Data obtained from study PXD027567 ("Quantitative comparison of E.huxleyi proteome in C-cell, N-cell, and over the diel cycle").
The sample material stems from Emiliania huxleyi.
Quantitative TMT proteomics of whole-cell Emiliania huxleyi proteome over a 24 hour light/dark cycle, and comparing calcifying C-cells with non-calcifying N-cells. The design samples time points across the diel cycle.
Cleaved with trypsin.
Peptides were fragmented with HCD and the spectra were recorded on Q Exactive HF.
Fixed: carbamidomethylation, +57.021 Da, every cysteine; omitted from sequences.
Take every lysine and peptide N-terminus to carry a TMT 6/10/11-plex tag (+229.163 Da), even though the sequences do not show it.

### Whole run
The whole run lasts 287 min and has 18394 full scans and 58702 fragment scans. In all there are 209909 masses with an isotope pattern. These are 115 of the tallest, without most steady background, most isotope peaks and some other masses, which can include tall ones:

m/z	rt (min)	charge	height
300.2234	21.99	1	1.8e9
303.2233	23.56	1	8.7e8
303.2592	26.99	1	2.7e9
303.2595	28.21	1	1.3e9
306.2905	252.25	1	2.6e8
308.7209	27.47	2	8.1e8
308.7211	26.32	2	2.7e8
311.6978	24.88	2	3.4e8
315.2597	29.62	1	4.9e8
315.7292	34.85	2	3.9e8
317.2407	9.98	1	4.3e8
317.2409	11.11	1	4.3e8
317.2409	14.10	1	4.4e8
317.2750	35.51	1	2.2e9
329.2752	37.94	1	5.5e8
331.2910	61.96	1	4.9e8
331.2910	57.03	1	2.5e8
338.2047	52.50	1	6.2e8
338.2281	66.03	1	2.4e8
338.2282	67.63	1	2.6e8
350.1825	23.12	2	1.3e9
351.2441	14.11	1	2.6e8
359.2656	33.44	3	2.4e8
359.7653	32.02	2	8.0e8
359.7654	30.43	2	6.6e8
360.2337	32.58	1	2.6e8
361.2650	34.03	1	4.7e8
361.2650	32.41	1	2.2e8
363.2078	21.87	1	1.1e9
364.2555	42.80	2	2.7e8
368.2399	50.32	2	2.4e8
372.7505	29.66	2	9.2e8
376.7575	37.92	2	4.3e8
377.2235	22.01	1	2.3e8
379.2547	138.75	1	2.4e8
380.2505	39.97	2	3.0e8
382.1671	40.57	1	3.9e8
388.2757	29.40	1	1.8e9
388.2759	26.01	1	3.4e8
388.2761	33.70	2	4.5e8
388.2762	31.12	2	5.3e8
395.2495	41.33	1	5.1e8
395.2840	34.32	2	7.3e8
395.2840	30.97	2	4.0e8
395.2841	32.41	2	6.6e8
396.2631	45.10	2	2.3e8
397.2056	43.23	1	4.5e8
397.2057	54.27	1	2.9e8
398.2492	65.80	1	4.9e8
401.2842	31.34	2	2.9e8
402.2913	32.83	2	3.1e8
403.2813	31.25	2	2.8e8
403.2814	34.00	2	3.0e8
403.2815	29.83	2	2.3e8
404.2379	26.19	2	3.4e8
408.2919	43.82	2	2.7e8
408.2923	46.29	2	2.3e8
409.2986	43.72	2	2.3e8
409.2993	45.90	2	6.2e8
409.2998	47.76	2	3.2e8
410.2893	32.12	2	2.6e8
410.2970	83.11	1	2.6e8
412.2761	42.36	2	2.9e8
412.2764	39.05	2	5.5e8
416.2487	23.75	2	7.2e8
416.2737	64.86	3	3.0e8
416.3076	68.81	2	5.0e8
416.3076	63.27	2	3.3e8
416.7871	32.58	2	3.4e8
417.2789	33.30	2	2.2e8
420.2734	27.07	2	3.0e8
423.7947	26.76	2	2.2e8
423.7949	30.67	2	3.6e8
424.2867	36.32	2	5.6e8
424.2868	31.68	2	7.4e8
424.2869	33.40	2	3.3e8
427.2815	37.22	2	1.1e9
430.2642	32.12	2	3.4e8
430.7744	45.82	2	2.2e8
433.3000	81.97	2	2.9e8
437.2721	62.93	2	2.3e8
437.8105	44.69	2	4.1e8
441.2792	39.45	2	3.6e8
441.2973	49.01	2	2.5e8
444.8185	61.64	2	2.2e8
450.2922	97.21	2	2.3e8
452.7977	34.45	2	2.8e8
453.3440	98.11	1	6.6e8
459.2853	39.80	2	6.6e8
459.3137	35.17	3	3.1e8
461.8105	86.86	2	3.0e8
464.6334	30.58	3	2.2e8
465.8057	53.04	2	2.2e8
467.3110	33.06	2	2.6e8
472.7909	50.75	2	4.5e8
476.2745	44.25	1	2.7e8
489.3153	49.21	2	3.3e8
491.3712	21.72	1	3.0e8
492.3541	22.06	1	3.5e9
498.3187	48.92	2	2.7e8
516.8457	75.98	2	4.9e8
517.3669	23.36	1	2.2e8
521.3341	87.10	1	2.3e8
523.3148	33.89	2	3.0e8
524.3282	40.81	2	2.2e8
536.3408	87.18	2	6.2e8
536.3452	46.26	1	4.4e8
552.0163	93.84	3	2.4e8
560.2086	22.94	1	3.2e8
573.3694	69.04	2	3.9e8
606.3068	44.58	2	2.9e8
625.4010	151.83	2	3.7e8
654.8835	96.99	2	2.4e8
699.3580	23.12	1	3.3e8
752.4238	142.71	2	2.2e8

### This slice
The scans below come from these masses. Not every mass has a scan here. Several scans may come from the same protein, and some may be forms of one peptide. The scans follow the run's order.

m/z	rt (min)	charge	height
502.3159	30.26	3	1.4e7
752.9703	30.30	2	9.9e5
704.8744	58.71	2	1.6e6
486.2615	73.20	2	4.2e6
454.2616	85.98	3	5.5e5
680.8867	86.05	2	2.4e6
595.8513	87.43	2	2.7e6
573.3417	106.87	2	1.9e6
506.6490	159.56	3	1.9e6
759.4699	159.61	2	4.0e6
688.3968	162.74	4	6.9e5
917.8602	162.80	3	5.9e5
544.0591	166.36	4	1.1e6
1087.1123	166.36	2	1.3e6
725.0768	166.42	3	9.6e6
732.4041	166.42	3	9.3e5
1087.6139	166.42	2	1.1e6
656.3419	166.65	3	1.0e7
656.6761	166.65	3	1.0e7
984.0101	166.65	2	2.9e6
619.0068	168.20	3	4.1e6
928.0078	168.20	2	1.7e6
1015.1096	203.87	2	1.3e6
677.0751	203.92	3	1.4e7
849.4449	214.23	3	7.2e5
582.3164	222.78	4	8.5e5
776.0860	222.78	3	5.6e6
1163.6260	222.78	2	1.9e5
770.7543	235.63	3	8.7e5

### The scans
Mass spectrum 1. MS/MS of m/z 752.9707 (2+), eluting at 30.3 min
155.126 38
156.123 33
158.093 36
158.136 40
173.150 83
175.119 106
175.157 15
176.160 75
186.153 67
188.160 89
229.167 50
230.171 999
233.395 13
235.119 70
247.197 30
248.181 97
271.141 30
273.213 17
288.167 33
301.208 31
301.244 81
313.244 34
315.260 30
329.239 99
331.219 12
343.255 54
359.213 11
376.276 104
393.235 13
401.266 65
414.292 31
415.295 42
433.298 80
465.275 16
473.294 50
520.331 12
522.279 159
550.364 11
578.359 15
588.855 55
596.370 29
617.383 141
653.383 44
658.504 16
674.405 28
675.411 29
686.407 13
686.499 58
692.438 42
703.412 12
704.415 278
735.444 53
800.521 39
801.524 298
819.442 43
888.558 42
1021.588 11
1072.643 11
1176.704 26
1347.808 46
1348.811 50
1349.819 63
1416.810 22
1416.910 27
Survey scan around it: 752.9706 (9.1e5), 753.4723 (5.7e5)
Ion assignments:
230.171  tag ion
301.244  a1
329.239  b1
376.276  y1
433.298  y2
520.331  y3
588.855  y7^2+
617.383  y4
658.504  a2
686.407  y5-H2O
686.499  b2
704.415  y5
801.524  b3
819.442  y6
888.558  b4
1072.643  b6
1176.704  y7
Top hit: VKDSPSGK, probability 99%

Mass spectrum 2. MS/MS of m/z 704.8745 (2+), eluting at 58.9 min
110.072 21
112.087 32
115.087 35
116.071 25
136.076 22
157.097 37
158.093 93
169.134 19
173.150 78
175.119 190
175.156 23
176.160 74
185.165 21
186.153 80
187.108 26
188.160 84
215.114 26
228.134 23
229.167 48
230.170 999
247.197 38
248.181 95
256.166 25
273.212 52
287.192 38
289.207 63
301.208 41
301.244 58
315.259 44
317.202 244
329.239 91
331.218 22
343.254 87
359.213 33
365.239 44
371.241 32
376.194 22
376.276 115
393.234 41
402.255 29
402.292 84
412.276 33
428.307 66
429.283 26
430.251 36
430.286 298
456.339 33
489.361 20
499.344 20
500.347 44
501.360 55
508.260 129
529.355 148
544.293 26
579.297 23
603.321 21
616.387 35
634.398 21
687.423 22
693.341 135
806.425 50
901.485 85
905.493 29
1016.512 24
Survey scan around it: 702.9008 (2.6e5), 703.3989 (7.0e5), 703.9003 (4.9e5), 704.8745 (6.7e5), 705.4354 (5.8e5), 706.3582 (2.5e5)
Ion assignments:
112.087  imm. R-NH3
136.076  imm. Y
158.093  y1-NH3
175.119  y1
215.114  y2-NH3
230.170  tag ion
365.239  a1
376.194  y4
393.234  b1
508.260  b2
579.297  b3
603.321  y6
693.341  b4
806.425  b5
901.485  y9
905.493  b6
1016.512  y10
Top hit: YDANIVQSGGR, probability 99%

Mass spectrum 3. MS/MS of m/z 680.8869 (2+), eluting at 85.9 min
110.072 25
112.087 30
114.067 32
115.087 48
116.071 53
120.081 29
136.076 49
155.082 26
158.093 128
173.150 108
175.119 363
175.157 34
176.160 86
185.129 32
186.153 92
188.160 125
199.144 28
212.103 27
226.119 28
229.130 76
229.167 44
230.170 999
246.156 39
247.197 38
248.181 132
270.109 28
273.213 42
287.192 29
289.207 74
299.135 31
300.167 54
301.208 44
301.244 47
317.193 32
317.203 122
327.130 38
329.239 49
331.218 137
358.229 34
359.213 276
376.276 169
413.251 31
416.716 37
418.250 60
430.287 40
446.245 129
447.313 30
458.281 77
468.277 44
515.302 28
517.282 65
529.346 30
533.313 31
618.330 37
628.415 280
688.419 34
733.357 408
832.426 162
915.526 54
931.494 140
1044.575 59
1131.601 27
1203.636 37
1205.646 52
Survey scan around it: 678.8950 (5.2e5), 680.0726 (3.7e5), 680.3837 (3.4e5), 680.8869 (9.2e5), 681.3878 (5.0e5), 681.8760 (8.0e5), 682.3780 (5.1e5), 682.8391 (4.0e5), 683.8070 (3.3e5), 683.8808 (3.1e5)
Ion assignments:
112.087  imm. R-NH3
158.093  y1-NH3
175.119  y1
185.129  internal LA
199.144  internal VV
229.130  y2-NH3
230.170  tag ion
246.156  y2
289.207  a1
300.167  y3-NH3
317.193  y3
317.203  b1
413.251  y4-NH3
418.250  a2
446.245  b2
517.282  b3
529.346  y5
618.330  b4
628.415  y6
733.357  b5
832.426  b6
915.526  y9
931.494  b7
1044.575  b8
Top hit: SEATDVVLAAR, probability 99%

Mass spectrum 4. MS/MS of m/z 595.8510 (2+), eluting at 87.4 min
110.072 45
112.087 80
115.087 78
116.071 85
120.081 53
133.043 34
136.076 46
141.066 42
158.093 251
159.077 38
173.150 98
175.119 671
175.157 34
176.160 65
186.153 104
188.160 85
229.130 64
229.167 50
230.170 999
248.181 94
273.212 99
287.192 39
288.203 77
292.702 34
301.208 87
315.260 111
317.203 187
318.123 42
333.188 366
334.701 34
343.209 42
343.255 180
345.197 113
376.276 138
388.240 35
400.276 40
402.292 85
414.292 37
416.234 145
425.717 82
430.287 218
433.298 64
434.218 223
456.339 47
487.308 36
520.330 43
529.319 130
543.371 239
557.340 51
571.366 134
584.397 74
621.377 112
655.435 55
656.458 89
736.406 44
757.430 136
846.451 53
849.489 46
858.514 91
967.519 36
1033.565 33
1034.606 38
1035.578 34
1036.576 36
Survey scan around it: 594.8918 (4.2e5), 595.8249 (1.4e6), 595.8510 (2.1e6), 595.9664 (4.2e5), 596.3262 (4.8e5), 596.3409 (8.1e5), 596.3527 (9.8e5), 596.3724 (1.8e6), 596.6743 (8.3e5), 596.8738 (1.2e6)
Ion assignments:
112.087  imm. R-NH3
158.093  y1-NH3
175.119  y1
229.130  y2-NH3
230.170  tag ion
317.203  b1
333.188  y3
402.292  a2
430.287  b2
543.371  b3
656.458  b4
858.514  b6
Top hit: SLLLSDSAR, probability 99%
Likely co-fragmented peptide: LLDTSGK [z=2] - y1 376.276, y2 433.298, b2 456.339, y3 520.330, b3 571.366, y4 621.377, y5 736.406, y6 849.489

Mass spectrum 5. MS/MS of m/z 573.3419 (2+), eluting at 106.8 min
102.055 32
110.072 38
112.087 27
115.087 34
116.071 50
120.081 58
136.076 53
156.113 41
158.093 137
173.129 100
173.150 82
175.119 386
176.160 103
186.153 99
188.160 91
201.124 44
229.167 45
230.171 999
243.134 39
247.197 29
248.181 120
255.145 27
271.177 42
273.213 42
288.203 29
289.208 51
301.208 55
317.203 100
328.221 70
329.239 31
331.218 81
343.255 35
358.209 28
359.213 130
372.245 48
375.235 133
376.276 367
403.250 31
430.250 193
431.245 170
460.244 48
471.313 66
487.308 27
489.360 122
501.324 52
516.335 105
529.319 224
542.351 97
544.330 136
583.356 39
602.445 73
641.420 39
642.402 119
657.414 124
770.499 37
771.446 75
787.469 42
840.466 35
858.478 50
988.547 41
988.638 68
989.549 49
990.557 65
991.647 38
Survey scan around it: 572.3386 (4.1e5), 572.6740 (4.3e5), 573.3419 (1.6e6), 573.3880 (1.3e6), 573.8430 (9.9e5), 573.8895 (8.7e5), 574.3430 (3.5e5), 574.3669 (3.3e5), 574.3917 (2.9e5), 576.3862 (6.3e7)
Ion assignments:
102.055  imm. E
112.087  imm. R-NH3
158.093  y1-NH3
175.119  y1
230.171  tag ion
271.177  y2-NH3
288.203  y2
331.218  a1
358.209  y3-NH3
359.213  b1
375.235  y3
430.250  b2
501.324  a3
529.319  b3
642.402  b4
771.446  b5
787.469  y7
840.466  b6-H2O
858.478  b6
Top hit: EAVLESLR, probability 95%

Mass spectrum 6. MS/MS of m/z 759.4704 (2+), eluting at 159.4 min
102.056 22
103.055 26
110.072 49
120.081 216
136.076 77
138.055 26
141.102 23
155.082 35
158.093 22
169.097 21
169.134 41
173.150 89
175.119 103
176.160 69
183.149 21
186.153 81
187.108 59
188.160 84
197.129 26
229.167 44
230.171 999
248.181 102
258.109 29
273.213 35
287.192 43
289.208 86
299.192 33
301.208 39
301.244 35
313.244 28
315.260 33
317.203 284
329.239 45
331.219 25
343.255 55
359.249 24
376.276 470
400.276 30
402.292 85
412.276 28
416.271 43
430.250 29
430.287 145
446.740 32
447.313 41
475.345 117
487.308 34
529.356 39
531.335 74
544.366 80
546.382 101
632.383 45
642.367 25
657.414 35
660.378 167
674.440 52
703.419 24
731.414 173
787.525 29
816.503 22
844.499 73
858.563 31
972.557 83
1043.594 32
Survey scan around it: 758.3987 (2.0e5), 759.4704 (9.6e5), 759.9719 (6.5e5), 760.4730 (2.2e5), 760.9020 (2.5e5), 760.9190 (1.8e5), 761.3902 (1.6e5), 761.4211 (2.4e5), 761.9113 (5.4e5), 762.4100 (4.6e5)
Ion assignments:
102.056  imm. E
230.171  tag ion
289.208  a1
317.203  b1
359.249  y1-NH3
376.276  y1
402.292  a2
412.276  b2-H2O
430.287  b2
475.345  y2
529.356  y3-NH3
531.335  b3
546.382  y3
632.383  a4
642.367  b4-H2O
657.414  y4-NH3
660.378  b4
674.440  y4
703.419  a5
731.414  b5
787.525  y5
816.503  a6
844.499  b6
858.563  y6
972.557  b7
1043.594  b8
Top hit: SITEAIQAVK, probability 99%

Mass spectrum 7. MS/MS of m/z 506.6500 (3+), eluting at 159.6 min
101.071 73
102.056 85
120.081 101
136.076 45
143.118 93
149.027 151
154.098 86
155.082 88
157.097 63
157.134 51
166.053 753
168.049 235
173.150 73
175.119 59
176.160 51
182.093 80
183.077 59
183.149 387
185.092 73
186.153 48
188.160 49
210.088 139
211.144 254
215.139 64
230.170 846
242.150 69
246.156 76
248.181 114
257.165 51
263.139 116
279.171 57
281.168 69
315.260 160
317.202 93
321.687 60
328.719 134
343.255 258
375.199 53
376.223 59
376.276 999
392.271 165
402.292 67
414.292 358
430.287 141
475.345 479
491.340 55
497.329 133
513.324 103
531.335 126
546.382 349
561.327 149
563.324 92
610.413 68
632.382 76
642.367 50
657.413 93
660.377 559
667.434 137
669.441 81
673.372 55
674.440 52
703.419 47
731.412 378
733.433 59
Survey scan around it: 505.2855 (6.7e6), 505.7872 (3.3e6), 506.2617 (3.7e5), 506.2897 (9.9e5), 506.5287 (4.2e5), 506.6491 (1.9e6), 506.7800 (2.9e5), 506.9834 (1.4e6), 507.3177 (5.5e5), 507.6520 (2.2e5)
Same neutral mass as scan 6, in a different charge state and at about the same time. The peaks in common include that scan's b2, b3, b4, b5, y1, y2, y3 and y4.
Ion assignments:
101.071  imm. Q
102.056  imm. E
230.170  tag ion
317.202  b1
376.276  y1
402.292  a2
430.287  b2
475.345  y2
513.324  b3-H2O
531.335  b3
546.382  y3
632.382  a4
642.367  b4-H2O
657.413  y4-NH3
660.377  b4
674.440  y4
703.419  a5
731.412  b5
Top hit: SITEAIQAVK, probability 99%

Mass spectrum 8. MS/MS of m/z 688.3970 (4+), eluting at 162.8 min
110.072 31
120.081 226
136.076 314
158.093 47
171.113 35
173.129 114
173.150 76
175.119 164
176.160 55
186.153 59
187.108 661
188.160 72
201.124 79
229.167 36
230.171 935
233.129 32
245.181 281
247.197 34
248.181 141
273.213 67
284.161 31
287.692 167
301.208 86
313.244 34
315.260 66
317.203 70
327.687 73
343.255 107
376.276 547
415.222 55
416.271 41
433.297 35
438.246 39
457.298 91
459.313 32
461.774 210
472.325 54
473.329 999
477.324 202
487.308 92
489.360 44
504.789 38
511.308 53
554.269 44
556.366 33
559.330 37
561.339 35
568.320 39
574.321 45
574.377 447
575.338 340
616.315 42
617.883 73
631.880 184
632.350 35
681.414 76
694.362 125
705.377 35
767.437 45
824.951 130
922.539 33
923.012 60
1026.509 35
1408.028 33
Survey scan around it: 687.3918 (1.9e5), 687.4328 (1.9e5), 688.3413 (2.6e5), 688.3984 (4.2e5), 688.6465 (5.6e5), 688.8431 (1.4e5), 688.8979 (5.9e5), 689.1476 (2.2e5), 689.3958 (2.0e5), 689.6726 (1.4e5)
Ion assignments:
136.076  imm. Y
230.171  tag ion
287.692  y3^2+
376.276  y1
459.313  y2-H2O
461.774  b4^2+
477.324  y2
511.308  b5^2+
556.366  y3-H2O
574.377  y3
575.338  b6^2+
631.880  b7^2+
681.414  b8^2+
767.437  b10^2+
824.951  b11^2+
922.539  b4
923.012  b13-H2O^2+
Top hit: YGKDVQIVGDDLTVTNPTK, probability 99%

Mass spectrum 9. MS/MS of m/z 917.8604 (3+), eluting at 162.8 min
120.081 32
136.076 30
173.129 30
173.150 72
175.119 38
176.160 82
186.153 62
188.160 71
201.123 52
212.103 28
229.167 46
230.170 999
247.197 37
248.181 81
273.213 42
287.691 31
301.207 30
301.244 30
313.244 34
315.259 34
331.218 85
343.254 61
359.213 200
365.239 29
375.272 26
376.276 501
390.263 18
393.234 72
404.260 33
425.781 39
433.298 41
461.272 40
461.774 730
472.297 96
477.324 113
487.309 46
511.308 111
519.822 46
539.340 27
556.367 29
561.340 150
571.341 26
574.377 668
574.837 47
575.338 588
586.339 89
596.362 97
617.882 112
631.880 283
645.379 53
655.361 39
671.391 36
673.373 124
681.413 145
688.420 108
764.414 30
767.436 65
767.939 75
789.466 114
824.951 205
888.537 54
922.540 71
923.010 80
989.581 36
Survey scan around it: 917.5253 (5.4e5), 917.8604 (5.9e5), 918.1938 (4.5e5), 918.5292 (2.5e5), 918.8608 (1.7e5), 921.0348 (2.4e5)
Ion assignments:
136.076  imm. Y
173.129  internal TV-CO
201.123  internal TV
212.103  internal NP
230.170  tag ion
287.691  y3^2+
365.239  a1
376.276  y1
393.234  b1
404.260  b3^2+
461.774  b4^2+
477.324  y2
511.308  b5^2+
556.367  y3-H2O
574.377  y3
575.338  b6^2+
631.880  b7^2+
671.391  y4-NH3
681.413  b8^2+
688.420  y4
767.436  b10^2+
767.939  b10^2+ isotope
789.466  y5
824.951  b11^2+
888.537  y6
922.540  b4
923.010  b13-H2O^2+
989.581  y7
Top hit: YGKDVQIVGDDLTVTNPTK picked at isotope +1, probability 99%

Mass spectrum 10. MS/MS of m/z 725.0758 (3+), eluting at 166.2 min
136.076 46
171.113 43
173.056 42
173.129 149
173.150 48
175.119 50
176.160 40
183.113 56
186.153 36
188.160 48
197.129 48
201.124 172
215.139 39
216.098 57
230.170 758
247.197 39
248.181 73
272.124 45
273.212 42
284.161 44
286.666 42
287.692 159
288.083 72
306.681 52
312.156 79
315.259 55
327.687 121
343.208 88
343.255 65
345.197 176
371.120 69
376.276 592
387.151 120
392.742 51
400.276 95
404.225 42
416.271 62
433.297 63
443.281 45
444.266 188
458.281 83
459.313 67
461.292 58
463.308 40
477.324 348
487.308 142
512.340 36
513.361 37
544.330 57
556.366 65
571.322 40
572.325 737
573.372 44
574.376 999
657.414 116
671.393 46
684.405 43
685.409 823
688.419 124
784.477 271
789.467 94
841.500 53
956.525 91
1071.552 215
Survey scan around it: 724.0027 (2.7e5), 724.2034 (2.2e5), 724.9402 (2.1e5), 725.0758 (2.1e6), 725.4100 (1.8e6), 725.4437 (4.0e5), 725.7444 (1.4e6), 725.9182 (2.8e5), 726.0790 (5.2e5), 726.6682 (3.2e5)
Relative to scan 8, the neutral mass is about 577.35 Da lighter. Shared peaks include scan 8's y1, y2, y3 and y3^2+.
Ion assignments:
173.056  internal GD
173.129  internal TV-CO
183.113  internal TV-H2O
197.129  internal LT-H2O
201.124  internal TV
215.139  internal LT
216.098  internal TN
230.170  tag ion
272.124  internal VGD
287.692  y3^2+
288.083  internal GDD
345.197  b1
376.276  y1
387.151  internal VGDD
416.271  a2
444.266  b2
459.313  y2-H2O
477.324  y2
544.330  a3
556.366  y3-H2O
572.325  b3
574.376  y3
657.414  a4
671.393  y4-NH3
685.409  b4
688.419  y4
784.477  b5
789.467  y5
841.500  b6
956.525  b7
1071.552  b8
Top hit: DVQIVGDDLTVTNPTK, probability 99%

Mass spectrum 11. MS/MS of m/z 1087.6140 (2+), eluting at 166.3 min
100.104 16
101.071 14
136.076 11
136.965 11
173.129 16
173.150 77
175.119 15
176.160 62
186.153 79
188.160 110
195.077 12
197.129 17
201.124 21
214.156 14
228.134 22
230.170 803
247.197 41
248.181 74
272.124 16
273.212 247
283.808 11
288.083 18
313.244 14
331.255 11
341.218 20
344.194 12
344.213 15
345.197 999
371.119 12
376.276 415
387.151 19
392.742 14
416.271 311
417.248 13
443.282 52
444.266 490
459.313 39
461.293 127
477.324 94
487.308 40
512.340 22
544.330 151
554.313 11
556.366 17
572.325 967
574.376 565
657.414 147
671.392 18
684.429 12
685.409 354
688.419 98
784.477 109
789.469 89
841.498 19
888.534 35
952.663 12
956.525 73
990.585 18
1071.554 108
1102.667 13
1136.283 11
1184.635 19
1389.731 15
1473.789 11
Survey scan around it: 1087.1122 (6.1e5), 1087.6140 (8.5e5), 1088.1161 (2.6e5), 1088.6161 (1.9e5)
Ion assignments:
101.071  imm. Q
173.129  internal TV-CO
201.124  internal TV
228.134  internal VQ
230.170  tag ion
272.124  internal VGD
288.083  internal GDD
341.218  internal VQI
345.197  b1
376.276  y1
387.151  internal VGDD
416.271  a2
444.266  b2
459.313  y2-H2O
477.324  y2
544.330  a3
554.313  b3-H2O
556.366  y3-H2O
572.325  b3
574.376  y3
657.414  a4
671.392  y4-NH3
685.409  b4
688.419  y4
784.477  b5
789.469  y5
841.498  b6
888.534  y6
956.525  b7
1071.554  b8
1102.667  y8
1184.635  b9
1389.731  y11
Top hit: DVQIVGDDLTVTNPTK picked at isotope +1, probability 99%

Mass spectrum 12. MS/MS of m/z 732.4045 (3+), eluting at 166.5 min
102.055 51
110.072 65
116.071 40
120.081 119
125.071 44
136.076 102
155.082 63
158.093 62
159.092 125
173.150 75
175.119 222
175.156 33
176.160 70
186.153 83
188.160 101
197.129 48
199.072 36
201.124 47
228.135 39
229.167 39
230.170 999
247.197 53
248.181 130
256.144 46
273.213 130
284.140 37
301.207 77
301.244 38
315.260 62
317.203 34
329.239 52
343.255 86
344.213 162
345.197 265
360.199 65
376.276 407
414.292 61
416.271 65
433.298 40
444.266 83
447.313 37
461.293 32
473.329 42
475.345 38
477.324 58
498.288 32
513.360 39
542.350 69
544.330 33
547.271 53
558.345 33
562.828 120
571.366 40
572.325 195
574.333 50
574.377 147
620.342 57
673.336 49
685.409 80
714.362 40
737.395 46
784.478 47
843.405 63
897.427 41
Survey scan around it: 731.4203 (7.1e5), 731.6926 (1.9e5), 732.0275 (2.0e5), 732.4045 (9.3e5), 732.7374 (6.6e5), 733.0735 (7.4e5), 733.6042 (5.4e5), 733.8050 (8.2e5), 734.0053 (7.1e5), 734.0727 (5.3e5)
Compared with scan 10, this peptide measures about 21.99 Da heavier. The peaks in common include scan 10's b1, b2, b3, b4, b5, y1, y2 and y3.
Ion assignments:
230.170  tag ion
317.203  a1
345.197  b1
376.276  y1
416.271  a2
444.266  b2
477.324  y2
544.330  a3
572.325  b3
574.377  y3
620.342  y9^2+
685.409  b4
784.478  b5
Top hit: DVQIVGDDLTVTNPTK, carrying a sodium ion in place of a proton (+21.982 Da) at an undetermined site, probability 90%

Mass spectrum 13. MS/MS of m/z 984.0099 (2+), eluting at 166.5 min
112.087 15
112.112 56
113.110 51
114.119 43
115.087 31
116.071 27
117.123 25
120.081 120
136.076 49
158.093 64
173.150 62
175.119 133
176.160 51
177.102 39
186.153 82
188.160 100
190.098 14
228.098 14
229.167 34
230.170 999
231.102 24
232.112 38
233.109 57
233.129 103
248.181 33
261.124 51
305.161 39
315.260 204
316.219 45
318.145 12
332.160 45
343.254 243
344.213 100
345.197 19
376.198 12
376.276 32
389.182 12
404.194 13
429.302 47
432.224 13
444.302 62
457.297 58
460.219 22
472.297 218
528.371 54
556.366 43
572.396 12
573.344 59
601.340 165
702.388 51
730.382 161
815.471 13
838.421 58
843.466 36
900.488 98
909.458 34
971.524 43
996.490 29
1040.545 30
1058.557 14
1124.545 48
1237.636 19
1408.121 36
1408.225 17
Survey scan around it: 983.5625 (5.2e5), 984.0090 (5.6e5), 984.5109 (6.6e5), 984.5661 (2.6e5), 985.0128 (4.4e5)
Ion assignments:
112.087  imm. R-NH3
120.081  imm. F
136.076  imm. Y
158.093  y1-NH3
175.119  y1
230.170  tag ion
233.129  internal PY-CO
261.124  internal PY
305.161  y2-NH3
315.260  a1
332.160  internal APY
343.254  b1
389.182  internal PYAG
444.302  a2
460.219  internal PYAGA
472.297  b2
573.344  a3
601.340  b3
702.388  a4
730.382  b4
815.471  a5
838.421  y8
843.466  b5
900.488  b6
909.458  y9
971.524  b7
996.490  y10
1040.545  b8-H2O
1058.557  b8
1124.545  y12
1237.636  y13
Top hit: IEEELGASAPYAGAGFR, probability 99%

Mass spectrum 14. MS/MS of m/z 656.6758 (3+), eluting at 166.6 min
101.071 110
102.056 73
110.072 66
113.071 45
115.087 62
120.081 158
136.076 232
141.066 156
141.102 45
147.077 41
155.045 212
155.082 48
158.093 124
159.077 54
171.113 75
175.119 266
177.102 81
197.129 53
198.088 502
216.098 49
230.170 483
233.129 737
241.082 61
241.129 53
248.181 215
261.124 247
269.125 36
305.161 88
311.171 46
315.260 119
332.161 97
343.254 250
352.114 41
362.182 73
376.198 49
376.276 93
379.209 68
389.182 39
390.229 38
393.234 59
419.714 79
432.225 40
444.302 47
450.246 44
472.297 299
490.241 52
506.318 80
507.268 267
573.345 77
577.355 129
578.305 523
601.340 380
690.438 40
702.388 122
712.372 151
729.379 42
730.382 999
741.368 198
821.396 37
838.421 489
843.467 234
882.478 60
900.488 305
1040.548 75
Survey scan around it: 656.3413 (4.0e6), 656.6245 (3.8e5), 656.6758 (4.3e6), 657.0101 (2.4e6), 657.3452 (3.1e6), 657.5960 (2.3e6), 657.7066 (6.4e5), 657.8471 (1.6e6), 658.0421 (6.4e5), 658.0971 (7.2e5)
Ion assignments:
102.056  imm. E
120.081  imm. F
136.076  imm. Y
141.066  internal AS-H2O
158.093  y1-NH3
159.077  internal AS
171.113  internal LG
175.119  y1
198.088  internal GAS-H2O
216.098  internal GAS
230.170  tag ion
233.129  internal PY-CO
261.124  internal PY
305.161  y2-NH3
315.260  a1
332.161  internal APY
343.254  b1
362.182  y3-NH3
379.209  y3
389.182  internal PYAG
419.714  y8^2+
444.302  a2
450.246  y4
472.297  b2
490.241  y5-NH3
507.268  y5
573.345  a3
578.305  y6
601.340  b3
702.388  a4
712.372  b4-H2O
730.382  b4
741.368  y7
821.396  y8-NH3
838.421  y8
843.467  b5
882.478  b6-H2O
900.488  b6
1040.548  b8-H2O
Top hit: IEEELGASAPYAGAGFR picked at isotope +1, probability 99%

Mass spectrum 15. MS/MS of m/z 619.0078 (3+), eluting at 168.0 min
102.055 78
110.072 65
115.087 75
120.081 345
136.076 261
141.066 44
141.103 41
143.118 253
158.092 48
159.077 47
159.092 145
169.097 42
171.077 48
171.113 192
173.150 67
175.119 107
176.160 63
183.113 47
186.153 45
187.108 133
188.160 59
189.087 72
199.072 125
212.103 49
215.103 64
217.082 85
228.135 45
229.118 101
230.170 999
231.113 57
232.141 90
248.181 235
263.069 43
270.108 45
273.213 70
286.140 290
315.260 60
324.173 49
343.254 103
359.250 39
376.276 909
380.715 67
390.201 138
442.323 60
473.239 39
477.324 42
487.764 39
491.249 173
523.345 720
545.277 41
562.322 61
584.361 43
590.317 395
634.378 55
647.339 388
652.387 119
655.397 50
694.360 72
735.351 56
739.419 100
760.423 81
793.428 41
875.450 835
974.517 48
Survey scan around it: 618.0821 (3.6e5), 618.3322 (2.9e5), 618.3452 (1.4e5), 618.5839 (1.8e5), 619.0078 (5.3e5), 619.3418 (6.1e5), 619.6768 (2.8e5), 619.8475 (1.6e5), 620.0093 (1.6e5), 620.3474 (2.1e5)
Ion assignments:
102.055  imm. E
120.081  imm. F
141.066  internal AS-H2O
143.118  internal GL-CO
159.077  internal AS
171.113  internal GL
187.108  internal DV-CO
189.087  internal SE-CO
199.072  internal SE-H2O
215.103  internal DV
217.082  internal SE
229.118  internal LD
230.170  tag ion
286.140  internal GLD
359.250  y1-NH3
376.276  y1
390.201  b1
473.239  b2-H2O
491.249  b2
523.345  y2
562.322  a3
590.317  b3
634.378  y3-H2O
647.339  b4
652.387  y3
739.419  y4
760.423  b5
793.428  y5-NH3
875.450  b6
974.517  b7
Top hit: CTVGLDVAASEFK, probability 99%

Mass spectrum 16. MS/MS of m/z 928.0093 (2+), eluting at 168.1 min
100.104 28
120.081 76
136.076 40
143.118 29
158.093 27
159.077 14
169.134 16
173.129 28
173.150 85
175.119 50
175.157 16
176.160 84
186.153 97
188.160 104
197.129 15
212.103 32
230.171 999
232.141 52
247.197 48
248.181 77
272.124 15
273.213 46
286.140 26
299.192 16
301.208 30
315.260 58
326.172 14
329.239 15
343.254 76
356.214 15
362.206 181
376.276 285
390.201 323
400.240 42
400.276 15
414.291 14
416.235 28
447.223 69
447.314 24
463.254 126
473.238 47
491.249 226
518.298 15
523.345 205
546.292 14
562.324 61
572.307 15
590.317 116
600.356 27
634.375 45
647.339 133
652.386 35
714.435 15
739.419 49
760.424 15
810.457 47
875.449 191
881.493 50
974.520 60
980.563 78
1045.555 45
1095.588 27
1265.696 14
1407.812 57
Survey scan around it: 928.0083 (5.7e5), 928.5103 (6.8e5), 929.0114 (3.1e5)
The same neutral mass as scan 15, at another charge and at about the same time. The peaks in common include that scan's b4, b5, b6, b7, y1, y2, y3 and y4.
Ion assignments:
120.081  imm. F
159.077  internal AS
230.171  tag ion
286.140  internal GLD
362.206  a1
376.276  y1
390.201  b1
463.254  a2
473.238  b2-H2O
491.249  b2
523.345  y2
562.324  a3
572.307  b3-H2O
590.317  b3
634.375  y3-H2O
647.339  b4
652.386  y3
739.419  y4
760.424  b5
810.457  y5
875.449  b6
881.493  y6
974.520  b7
980.563  y7
1045.555  b8
1095.588  y8
1265.696  y10
Top hit: CTVGLDVAASEFK, probability 99%

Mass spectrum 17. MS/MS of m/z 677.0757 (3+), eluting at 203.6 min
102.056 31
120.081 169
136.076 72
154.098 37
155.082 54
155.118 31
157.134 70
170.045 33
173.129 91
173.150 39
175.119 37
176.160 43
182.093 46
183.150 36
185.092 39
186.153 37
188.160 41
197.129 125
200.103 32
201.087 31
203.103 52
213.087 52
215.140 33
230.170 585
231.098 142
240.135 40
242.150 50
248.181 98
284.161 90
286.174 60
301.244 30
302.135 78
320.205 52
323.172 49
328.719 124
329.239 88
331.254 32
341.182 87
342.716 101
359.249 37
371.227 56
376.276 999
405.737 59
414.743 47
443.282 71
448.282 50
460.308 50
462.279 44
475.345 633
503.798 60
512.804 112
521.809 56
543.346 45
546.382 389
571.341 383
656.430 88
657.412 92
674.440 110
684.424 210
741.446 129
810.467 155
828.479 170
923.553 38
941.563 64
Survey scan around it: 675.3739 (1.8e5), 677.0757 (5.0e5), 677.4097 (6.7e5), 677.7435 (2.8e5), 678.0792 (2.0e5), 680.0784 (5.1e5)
Against scan 7, this peptide measures about 511.28 Da heavier. Shared peaks include that scan's y1, y2, y3 and y4. Moved by the same mass: scan 7's b1 to 828.479 (b6 here), b2 to 941.563 (b7 here).
Ion assignments:
102.056  imm. E
197.129  internal IT-H2O
200.103  internal QA
201.087  internal EA
203.103  internal TE-CO
213.087  internal TE-H2O
215.140  internal IT
230.170  tag ion
231.098  internal TE
242.150  internal QI
301.244  a1
302.135  internal TEA
329.239  b1
359.249  y1-NH3
371.227  internal IGSI
376.276  y1
443.282  b2
475.345  y2
543.346  a3
546.382  y3
571.341  b3
656.430  y4-H2O
657.412  y4-NH3
674.440  y4
684.424  b4
741.446  b5
810.467  b6-H2O
828.479  b6
923.553  b7-H2O
941.563  b7
Top hit: VNQIGSITEAIQAVK, probability 99%

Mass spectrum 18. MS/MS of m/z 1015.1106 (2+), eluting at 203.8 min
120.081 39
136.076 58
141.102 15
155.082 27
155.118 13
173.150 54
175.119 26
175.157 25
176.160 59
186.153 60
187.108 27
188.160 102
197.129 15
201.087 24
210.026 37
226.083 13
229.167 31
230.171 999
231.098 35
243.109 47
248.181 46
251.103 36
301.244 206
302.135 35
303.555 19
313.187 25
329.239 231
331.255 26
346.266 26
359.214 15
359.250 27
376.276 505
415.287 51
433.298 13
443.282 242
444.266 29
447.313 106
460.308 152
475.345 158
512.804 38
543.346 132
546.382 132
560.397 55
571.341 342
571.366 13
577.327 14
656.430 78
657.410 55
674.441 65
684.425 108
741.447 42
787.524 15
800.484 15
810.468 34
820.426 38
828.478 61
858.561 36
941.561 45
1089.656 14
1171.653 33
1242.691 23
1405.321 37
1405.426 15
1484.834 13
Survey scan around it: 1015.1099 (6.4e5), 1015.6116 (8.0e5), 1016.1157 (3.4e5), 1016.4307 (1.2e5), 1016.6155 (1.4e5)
The same neutral mass as scan 17, in a different charge state and at about the same time. The peaks in common include scan 17's b4, b5, b6, b7, y1, y2, y3 and y4.
Ion assignments:
201.087  internal EA
230.171  tag ion
231.098  internal TE
243.109  internal NQ
301.244  a1
302.135  internal TEA
313.187  internal AIQ
329.239  b1
359.250  y1-NH3
376.276  y1
415.287  a2
443.282  b2
475.345  y2
543.346  a3
546.382  y3
571.341  b3
656.430  y4-H2O
657.410  y4-NH3
674.441  y4
684.425  b4
741.447  b5
787.524  y5
800.484  a6
810.468  b6-H2O
828.478  b6
858.561  y6
941.561  b7
1171.653  b9
1242.691  b10
Top hit: VNQIGSITEAIQAVK, probability 99%

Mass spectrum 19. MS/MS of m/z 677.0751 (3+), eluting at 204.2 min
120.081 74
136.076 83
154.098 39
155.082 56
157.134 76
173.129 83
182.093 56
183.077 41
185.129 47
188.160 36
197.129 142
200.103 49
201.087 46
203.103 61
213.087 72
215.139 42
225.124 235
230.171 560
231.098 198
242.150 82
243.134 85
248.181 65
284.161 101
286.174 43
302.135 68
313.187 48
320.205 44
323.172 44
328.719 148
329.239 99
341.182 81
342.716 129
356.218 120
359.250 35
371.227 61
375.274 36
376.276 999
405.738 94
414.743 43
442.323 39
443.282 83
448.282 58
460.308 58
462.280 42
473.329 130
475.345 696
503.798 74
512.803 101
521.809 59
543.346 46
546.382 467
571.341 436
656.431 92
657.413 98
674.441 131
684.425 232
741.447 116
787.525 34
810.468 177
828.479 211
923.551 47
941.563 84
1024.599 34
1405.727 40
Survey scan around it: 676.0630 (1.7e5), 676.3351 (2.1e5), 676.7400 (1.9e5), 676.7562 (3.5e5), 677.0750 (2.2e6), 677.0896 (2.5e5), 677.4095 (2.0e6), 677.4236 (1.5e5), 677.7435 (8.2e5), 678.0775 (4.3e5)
The same precursor as scan 17. The peaks in common include that scan's b4, b5, b6, b7, y1, y2, y3 and y4.
Ion assignments:
157.134  internal AI-CO
183.077  internal EA-H2O
185.129  internal AI
197.129  internal IT-H2O
200.103  internal QA
201.087  internal EA
203.103  internal TE-CO
213.087  internal TE-H2O
215.139  internal IT
230.171  tag ion
231.098  internal TE
242.150  internal QI
302.135  internal TEA
313.187  internal AIQ
329.239  b1
359.250  y1-NH3
371.227  internal IGSI
376.276  y1
443.282  b2
475.345  y2
543.346  a3
546.382  y3
571.341  b3
656.431  y4-H2O
657.413  y4-NH3
674.441  y4
684.425  b4
741.447  b5
787.525  y5
810.468  b6-H2O
828.479  b6
923.551  b7-H2O
941.563  b7
1024.599  b8-H2O
Top hit: VNQIGSITEAIQAVK, probability 99%

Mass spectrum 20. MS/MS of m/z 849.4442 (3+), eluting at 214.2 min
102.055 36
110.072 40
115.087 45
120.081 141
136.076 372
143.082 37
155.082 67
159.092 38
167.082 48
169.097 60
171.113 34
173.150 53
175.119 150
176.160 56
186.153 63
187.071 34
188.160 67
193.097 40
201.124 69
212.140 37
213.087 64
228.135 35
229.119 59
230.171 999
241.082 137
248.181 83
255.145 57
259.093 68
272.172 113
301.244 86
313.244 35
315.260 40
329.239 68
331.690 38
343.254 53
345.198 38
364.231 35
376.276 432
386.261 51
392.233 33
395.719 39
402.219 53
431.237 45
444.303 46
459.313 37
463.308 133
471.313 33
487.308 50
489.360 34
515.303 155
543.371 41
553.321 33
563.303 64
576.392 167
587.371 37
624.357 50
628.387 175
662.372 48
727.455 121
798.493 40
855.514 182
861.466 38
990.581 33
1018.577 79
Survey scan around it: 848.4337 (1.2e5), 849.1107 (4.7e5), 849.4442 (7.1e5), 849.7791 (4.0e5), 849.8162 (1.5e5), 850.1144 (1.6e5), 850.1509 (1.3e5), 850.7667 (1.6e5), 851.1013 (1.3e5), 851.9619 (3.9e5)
Ion assignments:
102.055  imm. E
136.076  imm. Y
175.119  y1
228.135  internal VAG
230.171  tag ion
255.145  y2-NH3
272.172  y2
301.244  a1
329.239  b1
386.261  b2
392.233  y8^2+
487.308  a3
515.303  b3
553.321  y5-NH3
624.357  y6-NH3
628.387  b4
727.455  b5
798.493  b6
855.514  b7
990.581  a8
1018.577  b8
Top hit: VGELVAGYVEEEEEAAAAARPR picked at isotope +1, probability 99%

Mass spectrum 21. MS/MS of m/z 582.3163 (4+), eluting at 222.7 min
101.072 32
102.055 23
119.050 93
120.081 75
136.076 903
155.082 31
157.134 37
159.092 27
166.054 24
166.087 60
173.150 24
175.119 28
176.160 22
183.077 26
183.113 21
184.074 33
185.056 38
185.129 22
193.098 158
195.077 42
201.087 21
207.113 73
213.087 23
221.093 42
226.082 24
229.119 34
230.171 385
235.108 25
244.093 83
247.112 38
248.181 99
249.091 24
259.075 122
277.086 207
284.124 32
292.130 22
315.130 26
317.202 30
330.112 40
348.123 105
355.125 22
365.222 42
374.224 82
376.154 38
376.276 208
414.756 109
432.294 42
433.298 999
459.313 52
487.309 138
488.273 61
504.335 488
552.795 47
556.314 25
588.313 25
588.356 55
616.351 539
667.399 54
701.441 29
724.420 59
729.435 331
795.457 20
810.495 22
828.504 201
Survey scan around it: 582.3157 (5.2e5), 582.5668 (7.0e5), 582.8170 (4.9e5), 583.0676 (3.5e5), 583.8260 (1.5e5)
Ion assignments:
101.072  imm. Q
102.055  imm. E
136.076  imm. Y
157.134  internal AI-CO
183.077  internal EA-H2O
185.129  internal AI
193.098  internal GY-CO
201.087  internal EA
207.113  internal YA-CO
221.093  internal GY
229.119  internal ID
230.171  tag ion
235.108  internal YA
244.093  internal DQ
247.112  internal VM[Oxidation]
249.091  internal M[Oxidation]E-CO
259.075  internal M[Oxidation]E-H2O
277.086  internal M[Oxidation]E
292.130  internal AGY
315.130  internal DQA
317.202  b1
330.112  internal M[Oxidation]EA-H2O
348.123  internal M[Oxidation]EA
374.224  b2
376.154  internal VM[Oxidation]E
376.276  y1
433.298  y2
459.313  a3
487.309  b3
504.335  y3
588.356  a4
616.351  b4
667.399  y4
701.441  a5
724.420  y5
729.435  b5
795.457  y6
810.495  b6-H2O
828.504  b6
Top hit: SGIELVM[Oxidation]EAIDQAGYAGK, probability 99%

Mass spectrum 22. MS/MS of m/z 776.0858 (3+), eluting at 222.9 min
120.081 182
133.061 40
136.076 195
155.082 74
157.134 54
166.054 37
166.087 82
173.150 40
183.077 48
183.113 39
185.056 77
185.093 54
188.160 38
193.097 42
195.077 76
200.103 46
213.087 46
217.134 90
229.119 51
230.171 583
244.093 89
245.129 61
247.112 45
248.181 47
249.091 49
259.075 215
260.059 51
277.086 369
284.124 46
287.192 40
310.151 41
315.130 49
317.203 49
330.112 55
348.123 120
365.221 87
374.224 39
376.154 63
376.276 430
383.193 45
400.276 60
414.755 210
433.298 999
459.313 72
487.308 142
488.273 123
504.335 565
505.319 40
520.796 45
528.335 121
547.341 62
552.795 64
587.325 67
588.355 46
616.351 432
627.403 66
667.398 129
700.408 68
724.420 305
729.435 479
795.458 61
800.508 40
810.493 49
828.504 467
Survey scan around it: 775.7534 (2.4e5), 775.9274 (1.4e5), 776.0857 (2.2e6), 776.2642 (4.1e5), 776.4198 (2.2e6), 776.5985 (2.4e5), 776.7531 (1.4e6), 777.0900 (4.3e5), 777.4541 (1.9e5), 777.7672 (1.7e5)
The same neutral mass as scan 21, at another charge and at about the same time. The peaks in common include scan 21's b5, b6, y1, y2, y3, y4, y5 and y6.
Ion assignments:
136.076  imm. Y
200.103  internal QA
229.119  internal ID
230.171  tag ion
244.093  internal DQ
247.112  internal VM[Oxidation]
249.091  internal M[Oxidation]E-CO
259.075  internal M[Oxidation]E-H2O
277.086  internal M[Oxidation]E
315.130  internal DQA
317.203  b1
330.112  internal M[Oxidation]EA-H2O
348.123  internal M[Oxidation]EA
374.224  b2
376.154  internal VM[Oxidation]E
376.276  y1
433.298  y2
459.313  a3
487.308  b3
504.335  y3
588.355  a4
616.351  b4
667.398  y4
724.420  y5
729.435  b5
795.458  y6
800.508  a6
810.493  b6-H2O
828.504  b6
Top hit: SGIELVM[Oxidation]EAIDQAGYAGK, probability 99%

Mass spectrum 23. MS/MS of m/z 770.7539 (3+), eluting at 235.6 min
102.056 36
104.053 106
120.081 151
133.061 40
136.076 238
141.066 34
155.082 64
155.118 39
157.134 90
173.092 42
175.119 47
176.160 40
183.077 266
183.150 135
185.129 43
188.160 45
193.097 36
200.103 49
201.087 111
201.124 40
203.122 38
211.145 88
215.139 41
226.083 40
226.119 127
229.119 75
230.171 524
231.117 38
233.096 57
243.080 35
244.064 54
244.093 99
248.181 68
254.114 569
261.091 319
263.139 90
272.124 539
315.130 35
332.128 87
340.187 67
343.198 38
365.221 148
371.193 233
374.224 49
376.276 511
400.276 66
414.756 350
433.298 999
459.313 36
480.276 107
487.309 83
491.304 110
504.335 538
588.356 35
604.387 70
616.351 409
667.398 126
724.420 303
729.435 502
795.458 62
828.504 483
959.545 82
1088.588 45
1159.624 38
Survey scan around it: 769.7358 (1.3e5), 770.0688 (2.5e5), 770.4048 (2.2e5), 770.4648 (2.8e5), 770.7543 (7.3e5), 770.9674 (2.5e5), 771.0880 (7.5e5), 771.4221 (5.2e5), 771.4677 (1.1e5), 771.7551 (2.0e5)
Relative to scan 22, this peptide measures about 16.00 Da lighter. Recurring here: scan 22's b5, b6, y1, y2, y3, y4, y5 and y6.
Ion assignments:
102.056  imm. E
104.053  imm. M
136.076  imm. Y
157.134  internal AI-CO
173.092  internal EA-CO
183.077  internal EA-H2O
185.129  internal AI
200.103  internal QA
201.087  internal EA
201.124  internal ID-CO
203.122  internal VM-CO
229.119  internal ID
230.171  tag ion
231.117  internal VM
233.096  internal ME-CO
243.080  internal ME-H2O
244.093  internal DQ
261.091  internal ME
315.130  internal DQA
332.128  internal MEA
374.224  b2
376.276  y1
433.298  y2
459.313  a3
487.309  b3
504.335  y3
588.356  a4
616.351  b4
667.398  y4
724.420  y5
729.435  b5
795.458  y6
828.504  b6
959.545  b7
1088.588  b8
1159.624  b9
Top hit: SGIELVMEAIDQAGYAGK, probability 99%

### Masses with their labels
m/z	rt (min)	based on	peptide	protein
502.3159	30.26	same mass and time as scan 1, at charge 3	VKDSPSGK	phosphopyruvate hydratase (R1D5G4)
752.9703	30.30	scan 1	VKDSPSGK	phosphopyruvate hydratase (R1D5G4)
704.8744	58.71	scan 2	YDANIVQSGGR	Fe-S cluster assembly protein SufD (A0A7S3S566)
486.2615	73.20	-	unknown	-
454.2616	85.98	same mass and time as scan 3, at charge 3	SEATDVVLAAR	Fe-S cluster assembly protein SufD (A0A7S3S566)
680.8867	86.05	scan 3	SEATDVVLAAR	Fe-S cluster assembly protein SufD (A0A7S3S566)
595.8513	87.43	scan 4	SLLLSDSAR	Fe-S cluster assembly protein SufD (A0A7S3S566)
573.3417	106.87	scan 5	EAVLESLR	Fe-S cluster assembly protein SufD (A0A7S3S566)
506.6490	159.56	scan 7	SITEAIQAVK	phosphopyruvate hydratase (R1D5G4)
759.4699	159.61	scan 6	SITEAIQAVK	phosphopyruvate hydratase (R1D5G4)
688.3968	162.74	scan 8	YGKDVQIVGDDLTVTNPTK	phosphopyruvate hydratase (R1D5G4)
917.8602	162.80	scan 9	YGKDVQIVGDDLTVTNPTK picked at isotope +1	phosphopyruvate hydratase (R1D5G4)
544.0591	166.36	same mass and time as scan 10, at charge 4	DVQIVGDDLTVTNPTK	phosphopyruvate hydratase (R1D5G4)
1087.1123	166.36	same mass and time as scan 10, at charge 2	DVQIVGDDLTVTNPTK	phosphopyruvate hydratase (R1D5G4)
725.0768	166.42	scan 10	DVQIVGDDLTVTNPTK	phosphopyruvate hydratase (R1D5G4)
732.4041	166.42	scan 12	DVQIVGDDLTVTNPTK + a sodium ion in place of a proton (+21.982 Da) (site open)	phosphopyruvate hydratase (R1D5G4)
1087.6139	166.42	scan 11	DVQIVGDDLTVTNPTK picked at isotope +1	phosphopyruvate hydratase (R1D5G4)
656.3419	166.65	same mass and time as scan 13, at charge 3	IEEELGASAPYAGAGFR	phosphopyruvate hydratase (R1D5G4)
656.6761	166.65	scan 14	IEEELGASAPYAGAGFR picked at isotope +1	phosphopyruvate hydratase (R1D5G4)
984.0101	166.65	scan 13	IEEELGASAPYAGAGFR	phosphopyruvate hydratase (R1D5G4)
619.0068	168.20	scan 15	CTVGLDVAASEFK	phosphopyruvate hydratase (R1D5G4)
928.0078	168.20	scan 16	CTVGLDVAASEFK	phosphopyruvate hydratase (R1D5G4)
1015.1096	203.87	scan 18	VNQIGSITEAIQAVK	phosphopyruvate hydratase (R1D5G4)
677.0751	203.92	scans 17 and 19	VNQIGSITEAIQAVK	phosphopyruvate hydratase (R1D5G4)
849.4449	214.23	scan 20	VGELVAGYVEEEEEAAAAARPR picked at isotope +1	Fe-S cluster assembly protein SufD (A0A7S3S566)
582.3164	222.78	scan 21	SGIELVM[Oxidation]EAIDQAGYAGK	phosphopyruvate hydratase (R1D5G4)
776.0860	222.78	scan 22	SGIELVM[Oxidation]EAIDQAGYAGK	phosphopyruvate hydratase (R1D5G4)
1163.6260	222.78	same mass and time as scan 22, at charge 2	SGIELVM[Oxidation]EAIDQAGYAGK	phosphopyruvate hydratase (R1D5G4)
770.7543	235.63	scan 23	SGIELVMEAIDQAGYAGK	phosphopyruvate hydratase (R1D5G4)

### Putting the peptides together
- Scans 1, 6, 7, 8, 9, 10, 11, 12, 13, 14, 15, 16, 17, 18, 19, 21, 22 and 23: 8 peptides of phosphopyruvate hydratase (EMIHUDRAFT_465926, R1D5G4). These scans cover residues 255-293, 349-367, 384-398 and 453-469 of its 476 residues.
- Scans 2, 3, 4, 5 and 20: 5 peptides of Fe-S cluster assembly protein SufD (EHUX00137_LOCUS14068, A0A7S3S566). These scans cover residues 90-100, 129-150, 186-193, 332-342 and 425-433 of its 525 residues.